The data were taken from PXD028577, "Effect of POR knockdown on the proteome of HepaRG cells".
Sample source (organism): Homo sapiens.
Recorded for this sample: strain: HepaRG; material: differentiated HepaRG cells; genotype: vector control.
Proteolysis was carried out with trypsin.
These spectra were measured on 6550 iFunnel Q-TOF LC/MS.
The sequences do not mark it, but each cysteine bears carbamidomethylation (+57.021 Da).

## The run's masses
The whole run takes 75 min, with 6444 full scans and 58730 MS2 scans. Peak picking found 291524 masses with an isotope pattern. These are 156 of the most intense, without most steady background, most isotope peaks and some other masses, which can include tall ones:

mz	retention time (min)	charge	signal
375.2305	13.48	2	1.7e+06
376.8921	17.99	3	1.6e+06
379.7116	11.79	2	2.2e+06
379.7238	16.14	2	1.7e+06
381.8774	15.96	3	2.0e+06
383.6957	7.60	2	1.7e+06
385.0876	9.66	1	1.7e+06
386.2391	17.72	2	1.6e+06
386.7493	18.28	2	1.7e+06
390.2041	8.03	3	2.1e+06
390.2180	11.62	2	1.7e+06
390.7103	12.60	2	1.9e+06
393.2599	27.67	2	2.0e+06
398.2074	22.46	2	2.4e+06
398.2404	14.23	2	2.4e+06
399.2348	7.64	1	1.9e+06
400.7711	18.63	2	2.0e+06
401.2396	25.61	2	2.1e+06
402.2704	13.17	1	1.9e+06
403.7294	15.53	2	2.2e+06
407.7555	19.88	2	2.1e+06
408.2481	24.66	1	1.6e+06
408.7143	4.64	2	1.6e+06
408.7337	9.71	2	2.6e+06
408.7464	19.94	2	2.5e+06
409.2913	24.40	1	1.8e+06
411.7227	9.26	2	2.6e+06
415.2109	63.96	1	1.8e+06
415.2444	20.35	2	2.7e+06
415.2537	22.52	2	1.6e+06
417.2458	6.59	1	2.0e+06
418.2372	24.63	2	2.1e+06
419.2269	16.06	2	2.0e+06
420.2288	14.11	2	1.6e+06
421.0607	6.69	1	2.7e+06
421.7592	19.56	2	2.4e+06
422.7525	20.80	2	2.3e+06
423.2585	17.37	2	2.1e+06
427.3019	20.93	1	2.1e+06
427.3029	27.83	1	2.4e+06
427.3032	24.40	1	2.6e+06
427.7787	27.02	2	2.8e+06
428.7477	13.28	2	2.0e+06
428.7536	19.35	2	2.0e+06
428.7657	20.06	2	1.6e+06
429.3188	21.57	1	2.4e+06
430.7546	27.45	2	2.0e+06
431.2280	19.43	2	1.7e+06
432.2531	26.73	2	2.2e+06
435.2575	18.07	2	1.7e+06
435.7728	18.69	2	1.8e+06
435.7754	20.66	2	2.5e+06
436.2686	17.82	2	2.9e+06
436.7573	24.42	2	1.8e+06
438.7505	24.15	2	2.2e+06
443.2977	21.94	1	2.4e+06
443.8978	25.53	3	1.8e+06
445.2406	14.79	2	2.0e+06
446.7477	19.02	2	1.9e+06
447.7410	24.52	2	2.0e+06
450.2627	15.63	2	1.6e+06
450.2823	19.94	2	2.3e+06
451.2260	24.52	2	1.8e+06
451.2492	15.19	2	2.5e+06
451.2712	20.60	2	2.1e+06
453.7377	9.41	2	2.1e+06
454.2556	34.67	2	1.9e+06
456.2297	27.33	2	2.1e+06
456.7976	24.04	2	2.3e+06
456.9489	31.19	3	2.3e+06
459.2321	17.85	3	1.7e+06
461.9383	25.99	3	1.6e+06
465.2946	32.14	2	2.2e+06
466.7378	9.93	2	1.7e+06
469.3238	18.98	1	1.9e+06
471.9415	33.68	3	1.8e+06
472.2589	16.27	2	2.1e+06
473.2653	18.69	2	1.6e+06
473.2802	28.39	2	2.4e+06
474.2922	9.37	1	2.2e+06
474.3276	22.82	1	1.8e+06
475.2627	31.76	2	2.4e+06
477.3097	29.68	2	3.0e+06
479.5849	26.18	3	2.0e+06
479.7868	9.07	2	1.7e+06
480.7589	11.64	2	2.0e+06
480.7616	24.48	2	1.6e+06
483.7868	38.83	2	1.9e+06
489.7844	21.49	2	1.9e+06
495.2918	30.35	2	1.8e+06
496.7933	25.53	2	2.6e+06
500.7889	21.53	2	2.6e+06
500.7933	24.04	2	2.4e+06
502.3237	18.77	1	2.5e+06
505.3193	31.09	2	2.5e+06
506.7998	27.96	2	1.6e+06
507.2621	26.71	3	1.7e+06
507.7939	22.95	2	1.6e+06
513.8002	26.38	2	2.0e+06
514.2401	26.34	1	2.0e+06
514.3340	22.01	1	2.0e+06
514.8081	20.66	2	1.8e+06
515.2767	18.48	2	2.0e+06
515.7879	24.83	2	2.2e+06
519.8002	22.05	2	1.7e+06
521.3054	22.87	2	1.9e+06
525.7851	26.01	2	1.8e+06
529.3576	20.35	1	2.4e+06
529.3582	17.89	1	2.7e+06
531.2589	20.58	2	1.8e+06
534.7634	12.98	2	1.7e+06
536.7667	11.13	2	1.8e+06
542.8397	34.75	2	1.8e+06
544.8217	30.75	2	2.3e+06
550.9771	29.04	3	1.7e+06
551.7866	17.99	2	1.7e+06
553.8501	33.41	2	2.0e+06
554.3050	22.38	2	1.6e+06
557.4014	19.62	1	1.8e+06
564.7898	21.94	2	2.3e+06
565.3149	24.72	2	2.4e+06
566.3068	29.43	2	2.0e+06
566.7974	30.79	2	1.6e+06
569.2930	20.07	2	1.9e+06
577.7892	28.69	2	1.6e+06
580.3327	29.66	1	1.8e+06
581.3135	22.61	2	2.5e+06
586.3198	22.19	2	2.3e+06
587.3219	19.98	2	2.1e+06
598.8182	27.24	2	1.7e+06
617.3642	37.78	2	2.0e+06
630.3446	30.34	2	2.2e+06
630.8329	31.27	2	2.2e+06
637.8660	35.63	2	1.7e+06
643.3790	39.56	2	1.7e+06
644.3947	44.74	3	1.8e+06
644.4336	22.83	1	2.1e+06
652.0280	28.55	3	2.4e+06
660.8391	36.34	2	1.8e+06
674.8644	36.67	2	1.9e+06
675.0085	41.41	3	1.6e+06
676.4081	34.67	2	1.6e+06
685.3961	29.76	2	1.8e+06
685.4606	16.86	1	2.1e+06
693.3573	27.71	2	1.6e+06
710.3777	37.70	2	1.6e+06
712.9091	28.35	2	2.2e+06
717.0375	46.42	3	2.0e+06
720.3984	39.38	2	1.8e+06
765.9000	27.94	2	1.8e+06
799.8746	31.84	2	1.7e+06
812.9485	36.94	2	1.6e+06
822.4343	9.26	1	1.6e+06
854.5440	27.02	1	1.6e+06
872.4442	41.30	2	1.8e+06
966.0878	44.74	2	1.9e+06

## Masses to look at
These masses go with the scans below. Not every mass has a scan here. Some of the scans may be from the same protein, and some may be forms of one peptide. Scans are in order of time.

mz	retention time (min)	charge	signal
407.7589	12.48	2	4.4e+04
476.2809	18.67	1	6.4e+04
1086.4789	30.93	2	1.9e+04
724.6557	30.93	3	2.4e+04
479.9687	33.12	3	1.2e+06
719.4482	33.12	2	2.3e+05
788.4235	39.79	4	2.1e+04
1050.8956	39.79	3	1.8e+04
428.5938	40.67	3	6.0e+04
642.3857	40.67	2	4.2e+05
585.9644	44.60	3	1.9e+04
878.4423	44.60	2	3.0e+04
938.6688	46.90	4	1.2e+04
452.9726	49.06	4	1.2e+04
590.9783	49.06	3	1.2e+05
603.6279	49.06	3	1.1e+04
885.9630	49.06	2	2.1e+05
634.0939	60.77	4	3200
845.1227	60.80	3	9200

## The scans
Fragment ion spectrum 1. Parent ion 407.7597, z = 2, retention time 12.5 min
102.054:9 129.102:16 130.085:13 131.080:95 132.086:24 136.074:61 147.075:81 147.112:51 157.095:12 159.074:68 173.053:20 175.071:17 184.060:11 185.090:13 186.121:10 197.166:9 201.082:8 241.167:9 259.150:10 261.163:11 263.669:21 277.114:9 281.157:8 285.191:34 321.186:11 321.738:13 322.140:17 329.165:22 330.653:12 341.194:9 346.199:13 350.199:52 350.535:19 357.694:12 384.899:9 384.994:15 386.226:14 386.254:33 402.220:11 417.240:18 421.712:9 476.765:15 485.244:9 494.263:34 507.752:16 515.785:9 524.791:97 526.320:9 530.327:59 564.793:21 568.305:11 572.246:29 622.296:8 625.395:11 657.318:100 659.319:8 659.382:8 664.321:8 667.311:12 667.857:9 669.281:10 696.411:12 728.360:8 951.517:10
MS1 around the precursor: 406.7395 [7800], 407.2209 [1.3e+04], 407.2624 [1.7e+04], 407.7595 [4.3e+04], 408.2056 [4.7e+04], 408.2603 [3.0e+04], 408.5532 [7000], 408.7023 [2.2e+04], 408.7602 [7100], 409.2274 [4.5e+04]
Hits: {"IK[Carbamyl]LAQAK": "30%", "[Carbamyl]-IKLAQAK": "10%"}
These differ only in where the modification sits.
Protein: Isocitrate dehydrogenase [NADP] cytoplasmic (IDH1, O75874), if the peptide is right
Peaks accounted for, taking the likeliest candidate: 129.102: y1-H2O; 130.085: y1-NH3; 147.112: y1; 285.191: b2; 417.240: y4; 530.327: y5

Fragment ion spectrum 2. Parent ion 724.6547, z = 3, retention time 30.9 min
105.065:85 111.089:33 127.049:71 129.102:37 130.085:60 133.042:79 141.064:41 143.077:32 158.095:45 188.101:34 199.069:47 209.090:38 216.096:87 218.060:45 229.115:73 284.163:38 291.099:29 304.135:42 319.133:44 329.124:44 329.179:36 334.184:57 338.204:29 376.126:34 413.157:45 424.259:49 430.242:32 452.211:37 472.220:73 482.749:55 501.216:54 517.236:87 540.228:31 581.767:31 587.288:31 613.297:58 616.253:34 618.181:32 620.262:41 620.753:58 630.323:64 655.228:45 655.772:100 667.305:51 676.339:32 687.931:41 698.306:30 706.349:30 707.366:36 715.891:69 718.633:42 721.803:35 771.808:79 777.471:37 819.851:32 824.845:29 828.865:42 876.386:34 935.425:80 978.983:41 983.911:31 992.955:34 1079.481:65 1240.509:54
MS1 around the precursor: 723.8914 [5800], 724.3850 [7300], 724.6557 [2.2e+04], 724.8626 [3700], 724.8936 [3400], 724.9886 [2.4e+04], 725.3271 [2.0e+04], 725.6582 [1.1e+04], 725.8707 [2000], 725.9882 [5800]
Hits: {"GMSQLITMACGSCSNENALK": "90%"}
Protein: 4-aminobutyrate aminotransferase, mitochondrial (ABAT, P80404)
Peaks accounted for: 129.102: y1-H2O; 130.085: y1-NH3; 133.042: C(cam) immonium; 329.179: internal SQL; 376.126: internal ACGS; 517.236: b5; 540.228: y10++; 613.297: b6-NH3; 620.262: y11++; 630.323: b6; 655.772: y12++; 771.808: y14++; 819.851: y15-NH3++; 876.386: y16-NH3++; 935.425: y8; 983.911: y18-NH3++; 1079.481: y10

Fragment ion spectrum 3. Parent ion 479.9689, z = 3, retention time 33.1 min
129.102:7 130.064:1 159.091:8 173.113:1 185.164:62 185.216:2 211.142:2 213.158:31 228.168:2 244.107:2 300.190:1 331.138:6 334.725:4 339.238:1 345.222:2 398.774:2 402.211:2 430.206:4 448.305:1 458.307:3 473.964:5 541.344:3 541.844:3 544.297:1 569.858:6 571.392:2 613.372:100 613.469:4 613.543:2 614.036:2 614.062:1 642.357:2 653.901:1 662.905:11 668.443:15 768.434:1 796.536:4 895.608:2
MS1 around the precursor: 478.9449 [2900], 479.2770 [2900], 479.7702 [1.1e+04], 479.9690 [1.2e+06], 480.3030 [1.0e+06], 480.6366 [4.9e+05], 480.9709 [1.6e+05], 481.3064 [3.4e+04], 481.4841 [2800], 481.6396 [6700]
Hits: {"LVSGWVKPIIIGR": "99%"}
Protein: Isocitrate dehydrogenase [NADP] cytoplasmic (IDH1, O75874)
Peaks accounted for: 159.091: W immonium; 173.113: y3++; 185.164: a2; 211.142: internal PI; 213.158: b2; 228.168: internal VK; 244.107: internal GW; 300.190: b3; 331.138: internal SGW; 334.725: y6++; 339.238: internal KPI; 345.222: y3; 398.774: y7++; 430.206: internal VSGW; 448.305: y8++; 458.307: y4; 473.964: p-H2O+++; 541.344: y9++; 541.844: y9++ isotope; 569.858: y10++; 571.392: y5; 613.372: y11++; 642.357: b6; 653.901: y12-H2O++; 662.905: y12++; 668.443: y6; 796.536: y7; 895.608: y8

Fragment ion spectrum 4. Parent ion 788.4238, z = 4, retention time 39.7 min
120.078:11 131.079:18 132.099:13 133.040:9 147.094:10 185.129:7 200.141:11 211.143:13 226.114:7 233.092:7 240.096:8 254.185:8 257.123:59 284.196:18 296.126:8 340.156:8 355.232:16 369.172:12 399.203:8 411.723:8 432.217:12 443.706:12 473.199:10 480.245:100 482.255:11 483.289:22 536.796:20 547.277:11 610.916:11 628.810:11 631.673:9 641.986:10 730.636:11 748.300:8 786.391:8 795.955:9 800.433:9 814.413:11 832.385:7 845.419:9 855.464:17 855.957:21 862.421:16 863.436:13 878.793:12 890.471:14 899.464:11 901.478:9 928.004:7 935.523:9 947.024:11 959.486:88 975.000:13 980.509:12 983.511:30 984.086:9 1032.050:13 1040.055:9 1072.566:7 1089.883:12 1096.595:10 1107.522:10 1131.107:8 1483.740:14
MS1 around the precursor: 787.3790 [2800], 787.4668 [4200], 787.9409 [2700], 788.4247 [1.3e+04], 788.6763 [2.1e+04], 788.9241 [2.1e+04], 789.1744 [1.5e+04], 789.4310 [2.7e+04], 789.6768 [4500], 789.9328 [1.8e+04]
Hits: {"LIQQPQNASMFVNRPALGILPPENFVEK": "90%"}
Protein: 4-aminobutyrate aminotransferase, mitochondrial (ABAT, P80404)
Peaks accounted for: 120.078: F immonium; 211.143: internal LP; 257.123: internal QQ; 284.196: internal LGI; 355.232: b3; 480.245: y8++; 483.289: b4; 814.413: b14++; 862.421: y7; 947.024: y17++; 959.486: y8; 975.000: b18-NH3++; 980.509: b9; 983.511: b18++; 1040.055: b19++; 1072.566: y9; 1096.595: b20++

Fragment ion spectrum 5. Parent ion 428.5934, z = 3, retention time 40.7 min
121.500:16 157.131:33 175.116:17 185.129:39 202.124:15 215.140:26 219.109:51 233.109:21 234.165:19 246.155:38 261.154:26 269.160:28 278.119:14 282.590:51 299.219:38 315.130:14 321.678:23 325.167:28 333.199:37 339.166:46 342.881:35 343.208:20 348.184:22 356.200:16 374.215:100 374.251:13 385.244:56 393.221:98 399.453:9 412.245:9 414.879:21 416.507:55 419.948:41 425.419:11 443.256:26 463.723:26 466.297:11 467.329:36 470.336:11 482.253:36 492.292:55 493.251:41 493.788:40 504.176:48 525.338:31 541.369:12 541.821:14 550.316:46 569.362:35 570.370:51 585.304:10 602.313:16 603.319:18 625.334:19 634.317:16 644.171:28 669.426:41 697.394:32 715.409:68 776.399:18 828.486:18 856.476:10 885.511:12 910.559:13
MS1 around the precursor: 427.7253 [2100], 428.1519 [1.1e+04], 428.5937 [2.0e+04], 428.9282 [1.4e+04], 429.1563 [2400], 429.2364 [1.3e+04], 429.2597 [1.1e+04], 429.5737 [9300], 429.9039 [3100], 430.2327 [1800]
Hits: {"ALLTGLLDLQAR": "99%"}
Protein: 4-aminobutyrate aminotransferase, mitochondrial (ABAT, P80404)
Peaks accounted for: 157.131: a2; 175.116: y1; 185.129: b2; 246.155: y2; 356.200: y3-H2O; 374.215: y3; 385.244: internal LLTG; 443.256: y8++; 493.788: y9++; 541.369: a6; 541.821: y10-NH3++; 569.362: b6; 585.304: y5-NH3; 697.394: y6-H2O; 715.409: y6; 828.486: y7; 885.511: y8; 910.559: b9

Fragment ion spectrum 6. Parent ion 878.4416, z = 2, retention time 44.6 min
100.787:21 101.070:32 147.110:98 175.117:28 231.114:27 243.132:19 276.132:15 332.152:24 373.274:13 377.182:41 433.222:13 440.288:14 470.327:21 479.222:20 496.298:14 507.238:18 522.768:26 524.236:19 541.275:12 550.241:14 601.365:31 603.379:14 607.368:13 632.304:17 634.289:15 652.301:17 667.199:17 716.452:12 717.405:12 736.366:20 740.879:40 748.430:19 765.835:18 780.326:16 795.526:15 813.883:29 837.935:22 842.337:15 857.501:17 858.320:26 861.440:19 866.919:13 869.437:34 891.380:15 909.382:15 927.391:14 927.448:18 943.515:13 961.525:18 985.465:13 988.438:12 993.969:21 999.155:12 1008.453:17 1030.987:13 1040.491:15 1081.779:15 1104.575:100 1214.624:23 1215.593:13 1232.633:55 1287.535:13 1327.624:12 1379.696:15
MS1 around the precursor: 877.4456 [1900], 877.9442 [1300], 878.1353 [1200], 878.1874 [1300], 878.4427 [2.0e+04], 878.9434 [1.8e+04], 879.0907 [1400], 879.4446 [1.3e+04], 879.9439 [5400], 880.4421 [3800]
Hits: {"GAFTFQGSMIDMPLLK": "99%"}
Protein: Citramalyl-CoA lyase, mitochondrial (CLYBL, Q8N0X4)
Peaks accounted for: 101.070: a2; 147.110: y1; 276.132: b3; 373.274: y3; 377.182: b4; 470.327: y4; 524.236: b5; 601.365: y5; 634.289: b6-H2O; 652.301: b6; 740.879: y13++; 869.437: p-H2O++; 909.382: b9-H2O; 927.391: b9; 943.515: y8-NH3; 1040.491: b10; 1104.575: y10; 1214.624: y11-H2O; 1215.593: y11-NH3; 1232.633: y11; 1379.696: y12

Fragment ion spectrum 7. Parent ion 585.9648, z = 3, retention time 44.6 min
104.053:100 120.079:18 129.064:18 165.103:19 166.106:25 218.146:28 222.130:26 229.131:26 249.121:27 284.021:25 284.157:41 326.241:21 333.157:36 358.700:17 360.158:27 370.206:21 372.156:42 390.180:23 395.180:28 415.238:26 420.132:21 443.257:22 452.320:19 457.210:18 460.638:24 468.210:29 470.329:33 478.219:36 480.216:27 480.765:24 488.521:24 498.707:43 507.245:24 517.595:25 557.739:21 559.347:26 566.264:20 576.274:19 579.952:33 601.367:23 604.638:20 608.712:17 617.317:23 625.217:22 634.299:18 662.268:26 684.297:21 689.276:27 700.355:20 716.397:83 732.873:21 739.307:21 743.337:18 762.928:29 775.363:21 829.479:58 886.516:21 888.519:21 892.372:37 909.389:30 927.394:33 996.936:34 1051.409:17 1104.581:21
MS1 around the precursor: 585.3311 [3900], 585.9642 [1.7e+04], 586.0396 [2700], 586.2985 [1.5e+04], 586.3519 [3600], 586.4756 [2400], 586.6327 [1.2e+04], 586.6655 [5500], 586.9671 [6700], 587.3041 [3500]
The same neutral mass as scan 6, at another charge and at about the same time. The peaks in common include scan 6's b9, y4, y5 and y10.
Hits: {"GAFTFQGSMIDMPLLK": "90%"}
Protein: Citramalyl-CoA lyase, mitochondrial (CLYBL, Q8N0X4)
Peaks accounted for: 104.053: M immonium; 120.079: F immonium; 129.064: b2; 358.700: y6++; 360.158: internal MID; 415.238: y7++; 452.320: y4-H2O; 457.210: internal IDMP; 470.329: y4; 480.765: y8++; 579.952: p-H2O+++; 601.367: y5; 634.299: b6-H2O; 716.397: y6; 829.479: y7; 909.389: b9-H2O; 927.394: b9; 1104.581: y10

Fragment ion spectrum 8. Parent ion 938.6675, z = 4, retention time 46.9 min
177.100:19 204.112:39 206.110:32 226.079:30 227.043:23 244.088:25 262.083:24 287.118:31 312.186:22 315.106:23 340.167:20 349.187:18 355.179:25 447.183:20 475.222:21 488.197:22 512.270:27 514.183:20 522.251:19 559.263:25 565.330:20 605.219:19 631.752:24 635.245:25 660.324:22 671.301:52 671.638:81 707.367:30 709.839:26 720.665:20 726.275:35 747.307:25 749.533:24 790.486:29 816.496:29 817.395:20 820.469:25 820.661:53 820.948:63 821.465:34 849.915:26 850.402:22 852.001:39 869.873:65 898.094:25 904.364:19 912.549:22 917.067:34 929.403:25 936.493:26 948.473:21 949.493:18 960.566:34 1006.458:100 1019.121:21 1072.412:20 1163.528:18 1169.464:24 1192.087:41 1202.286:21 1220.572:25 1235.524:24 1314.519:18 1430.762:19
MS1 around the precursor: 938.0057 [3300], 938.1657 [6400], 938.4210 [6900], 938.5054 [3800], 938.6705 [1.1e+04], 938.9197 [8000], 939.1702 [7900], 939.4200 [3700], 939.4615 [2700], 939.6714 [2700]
Hits: no confident match

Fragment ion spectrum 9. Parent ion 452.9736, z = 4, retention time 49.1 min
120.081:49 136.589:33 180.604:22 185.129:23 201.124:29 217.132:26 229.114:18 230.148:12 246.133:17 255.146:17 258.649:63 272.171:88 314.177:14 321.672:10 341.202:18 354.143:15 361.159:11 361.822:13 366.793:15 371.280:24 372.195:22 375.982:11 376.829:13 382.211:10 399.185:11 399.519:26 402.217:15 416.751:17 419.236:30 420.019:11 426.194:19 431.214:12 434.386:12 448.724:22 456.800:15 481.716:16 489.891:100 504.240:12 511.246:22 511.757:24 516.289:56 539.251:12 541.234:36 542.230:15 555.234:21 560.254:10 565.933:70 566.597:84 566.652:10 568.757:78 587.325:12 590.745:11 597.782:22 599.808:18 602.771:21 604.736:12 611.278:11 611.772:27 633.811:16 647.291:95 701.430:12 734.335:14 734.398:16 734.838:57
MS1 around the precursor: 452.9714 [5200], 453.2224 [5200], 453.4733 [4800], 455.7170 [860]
Hits: {"IDIPSFDWPIAPFPR with a potassium ion in place of a proton (+37.956 Da) (unlocalised)": "90%"}
Protein: 4-aminobutyrate aminotransferase, mitochondrial (ABAT, P80404)
Peaks accounted for: 120.081: F immonium; 136.589: y2++; 201.124: a2; 229.114: b2; 255.146: y2-NH3; 258.649: y4++; 272.171: y2; 402.217: y3-NH3; 419.236: y3; 448.724: p-NH3++++; 516.289: y4; 560.254: y9-NH3++; 568.757: y9++; 587.325: y5; 734.335: y12++

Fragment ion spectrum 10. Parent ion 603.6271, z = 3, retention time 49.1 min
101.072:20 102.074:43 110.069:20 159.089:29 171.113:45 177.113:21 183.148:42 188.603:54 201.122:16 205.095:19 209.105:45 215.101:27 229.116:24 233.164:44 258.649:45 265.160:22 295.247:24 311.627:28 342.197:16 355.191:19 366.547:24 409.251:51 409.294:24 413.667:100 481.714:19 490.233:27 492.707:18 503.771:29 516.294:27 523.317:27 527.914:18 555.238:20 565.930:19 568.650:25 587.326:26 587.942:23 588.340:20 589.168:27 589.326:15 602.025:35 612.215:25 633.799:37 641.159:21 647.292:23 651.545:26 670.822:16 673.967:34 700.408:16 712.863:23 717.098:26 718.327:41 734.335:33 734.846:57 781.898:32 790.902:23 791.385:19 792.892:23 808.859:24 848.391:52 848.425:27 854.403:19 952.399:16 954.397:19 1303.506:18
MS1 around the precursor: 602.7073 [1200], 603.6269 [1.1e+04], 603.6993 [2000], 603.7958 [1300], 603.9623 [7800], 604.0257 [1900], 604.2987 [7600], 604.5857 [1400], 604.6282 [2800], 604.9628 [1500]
Hits: {"IDIPSFDWPIAPFPR + a potassium ion in place of a proton (+37.956 Da) (site open)": "40%"}
Protein: 4-aminobutyrate aminotransferase, mitochondrial (ABAT, P80404), if the peptide is right
Peaks accounted for: 159.089: W immonium; 201.122: a2; 229.116: b2; 258.649: y4++; 342.197: b3; 516.294: y4; 565.930: y14+++; 587.326: y5; 633.799: y10-NH3++; 700.408: y6; 734.335: y12++; 848.391: y14++

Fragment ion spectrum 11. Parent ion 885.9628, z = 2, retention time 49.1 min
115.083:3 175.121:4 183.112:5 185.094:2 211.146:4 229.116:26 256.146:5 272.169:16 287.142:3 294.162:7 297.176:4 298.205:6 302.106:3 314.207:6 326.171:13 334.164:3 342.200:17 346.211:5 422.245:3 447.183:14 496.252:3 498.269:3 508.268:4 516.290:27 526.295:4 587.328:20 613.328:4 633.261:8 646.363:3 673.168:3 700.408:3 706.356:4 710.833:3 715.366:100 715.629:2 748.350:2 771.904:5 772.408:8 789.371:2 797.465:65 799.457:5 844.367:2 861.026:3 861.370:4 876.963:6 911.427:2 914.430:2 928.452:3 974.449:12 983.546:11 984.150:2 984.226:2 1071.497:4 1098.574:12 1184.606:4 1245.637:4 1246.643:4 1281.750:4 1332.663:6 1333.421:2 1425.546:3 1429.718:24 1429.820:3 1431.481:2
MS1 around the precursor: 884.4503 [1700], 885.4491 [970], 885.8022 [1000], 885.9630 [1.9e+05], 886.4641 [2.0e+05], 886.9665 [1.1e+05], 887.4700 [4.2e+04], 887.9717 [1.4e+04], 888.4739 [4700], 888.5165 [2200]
Compared with scan 9, this peptide measures about 37.95 Da lighter. The peaks in common include that scan's b2, y2, y4 and y5. Moved by the same mass, divided by the ion's charge: scan 9's y12++ to 715.366.
Hits: {"IDIPSFDWPIAPFPR": "99%"}
Protein: 4-aminobutyrate aminotransferase, mitochondrial (ABAT, P80404)
Peaks accounted for: 175.121: y1; 229.116: b2; 272.169: y2; 314.207: a3; 326.171: internal DIP; 342.200: b3; 447.183: internal PSFD; 508.268: b5-H2O; 516.290: y4; 526.295: b5; 587.328: y5; 633.261: internal PSFDW; 700.408: y6; 706.356: y12-H2O++; 715.366: y12++; 771.904: y13++; 772.408: y13++ isotope; 797.465: y7; 876.963: p-H2O++; 974.449: b8; 983.546: y8; 1071.497: b9; 1098.574: y9; 1184.606: b10; 1245.637: y10; 1246.643: y10 isotope; 1332.663: y11; 1429.718: y12

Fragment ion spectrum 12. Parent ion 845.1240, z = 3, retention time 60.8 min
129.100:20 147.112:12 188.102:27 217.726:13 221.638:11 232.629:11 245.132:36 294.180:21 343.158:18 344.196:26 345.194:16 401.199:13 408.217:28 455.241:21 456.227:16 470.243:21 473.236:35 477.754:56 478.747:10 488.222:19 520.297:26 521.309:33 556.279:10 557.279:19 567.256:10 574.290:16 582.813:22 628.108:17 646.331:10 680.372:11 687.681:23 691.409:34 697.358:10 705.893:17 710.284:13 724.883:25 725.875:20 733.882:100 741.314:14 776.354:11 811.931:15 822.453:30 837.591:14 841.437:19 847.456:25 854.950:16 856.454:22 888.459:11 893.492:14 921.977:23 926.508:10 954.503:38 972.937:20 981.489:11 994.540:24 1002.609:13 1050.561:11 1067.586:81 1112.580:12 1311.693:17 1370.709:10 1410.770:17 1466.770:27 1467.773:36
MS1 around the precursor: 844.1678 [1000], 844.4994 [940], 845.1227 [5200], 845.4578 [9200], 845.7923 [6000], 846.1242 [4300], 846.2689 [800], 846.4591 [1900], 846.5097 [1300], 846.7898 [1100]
Hits: {"KLEQPMNLIPFVETAMGLLNFK": "99%"}
Protein: Citramalyl-CoA lyase, mitochondrial (CLYBL, Q8N0X4)
Peaks accounted for: 129.100: y1-H2O; 147.112: y1; 294.180: y2; 344.196: internal PFV; 401.199: internal VETA; 408.217: y3; 456.227: internal PMNL; 473.236: internal PFVE; 477.754: b8++; 521.309: y4; 691.409: y6; 705.893: b12++; 724.883: y13-H2O++; 733.882: y13++; 811.931: b14-H2O++; 822.453: y7; 841.437: b7; 847.456: b15-H2O++; 856.454: b15++; 893.492: y8; 921.977: b16++; 926.508: a8; 954.503: b8; 994.540: y9; 1050.561: b9-NH3; 1067.586: b9; 1311.693: b11; 1410.770: b12; 1466.770: y13; 1467.773: y13 isotope

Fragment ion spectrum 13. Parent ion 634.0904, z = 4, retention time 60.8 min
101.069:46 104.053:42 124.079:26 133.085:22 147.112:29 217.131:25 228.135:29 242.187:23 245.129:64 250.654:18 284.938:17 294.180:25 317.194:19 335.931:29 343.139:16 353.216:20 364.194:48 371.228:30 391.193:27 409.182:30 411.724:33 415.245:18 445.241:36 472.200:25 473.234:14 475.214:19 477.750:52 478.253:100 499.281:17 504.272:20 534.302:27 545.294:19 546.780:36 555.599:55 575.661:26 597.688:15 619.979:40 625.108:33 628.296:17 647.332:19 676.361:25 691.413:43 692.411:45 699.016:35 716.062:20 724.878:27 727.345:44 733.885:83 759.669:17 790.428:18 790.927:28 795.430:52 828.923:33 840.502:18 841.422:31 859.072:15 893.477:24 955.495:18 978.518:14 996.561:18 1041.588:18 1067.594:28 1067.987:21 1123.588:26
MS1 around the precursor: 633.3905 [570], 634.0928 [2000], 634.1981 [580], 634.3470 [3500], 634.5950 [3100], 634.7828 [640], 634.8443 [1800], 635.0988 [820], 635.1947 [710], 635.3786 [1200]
Same neutral mass as scan 12, in a different charge state and at about the same time. The peaks in common include that scan's b7, b8++, b9, y1, y2, y6, y8 and y13++.
Hits: {"KLEQPMNLIPFVETAMGLLNFK": "99%"}
Protein: Citramalyl-CoA lyase, mitochondrial (CLYBL, Q8N0X4)
Peaks accounted for: 101.069: Q immonium; 104.053: M immonium; 147.112: y1; 242.187: b2; 294.180: y2; 353.216: b3-H2O; 364.194: b6++; 371.228: b3; 391.193: y3-NH3; 411.724: y7++; 477.750: b8++; 499.281: b4; 504.272: y4-NH3; 534.302: b9++; 676.361: y12-H2O++; 691.413: y6; 724.878: y13-H2O++; 733.885: y13++; 790.428: y14++; 790.927: y14++ isotope; 841.422: b7; 893.477: y8; 1067.594: b9; 1123.588: y10

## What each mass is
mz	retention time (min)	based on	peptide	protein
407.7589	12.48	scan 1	IK[Carbamyl]LAQAK (only a guess)	IDH1, if the peptide is right
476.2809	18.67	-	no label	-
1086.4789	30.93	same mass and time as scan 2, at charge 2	GMSQLITMACGSCSNENALK	ABAT
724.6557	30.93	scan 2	GMSQLITMACGSCSNENALK	ABAT
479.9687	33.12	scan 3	LVSGWVKPIIIGR	IDH1
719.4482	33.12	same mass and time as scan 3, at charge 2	LVSGWVKPIIIGR	IDH1
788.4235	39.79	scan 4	LIQQPQNASMFVNRPALGILPPENFVEK	ABAT
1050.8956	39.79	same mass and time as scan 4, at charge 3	LIQQPQNASMFVNRPALGILPPENFVEK	ABAT
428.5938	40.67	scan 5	ALLTGLLDLQAR	ABAT
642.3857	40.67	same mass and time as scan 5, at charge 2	ALLTGLLDLQAR	ABAT
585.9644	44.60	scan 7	GAFTFQGSMIDMPLLK	CLYBL
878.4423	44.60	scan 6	GAFTFQGSMIDMPLLK	CLYBL
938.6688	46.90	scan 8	no label	-
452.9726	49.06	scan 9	IDIPSFDWPIAPFPR plus a potassium ion in place of a proton (+37.956 Da), site not determined	ABAT
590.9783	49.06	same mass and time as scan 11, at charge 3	IDIPSFDWPIAPFPR	ABAT
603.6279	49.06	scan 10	IDIPSFDWPIAPFPR with a potassium ion in place of a proton (+37.956 Da); the site is not settled (only a guess)	ABAT, if the peptide is right
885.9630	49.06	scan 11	IDIPSFDWPIAPFPR	ABAT
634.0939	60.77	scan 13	KLEQPMNLIPFVETAMGLLNFK	CLYBL
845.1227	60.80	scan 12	KLEQPMNLIPFVETAMGLLNFK	CLYBL

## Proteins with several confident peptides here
- Scans 2, 4, 5, 9 and 11: 4 peptides of 4-aminobutyrate aminotransferase, mitochondrial (ABAT, P80404). These scans cover residues 115-142, 154-173, 236-250 and 414-425 of its 500 residues. Scan 10 may belong here too.
- Scans 6, 7, 12 and 13: 2 peptides of Citramalyl-CoA lyase, mitochondrial (CLYBL, Q8N0X4). These scans cover residues 159-180 and 310-325 of its 340 residues.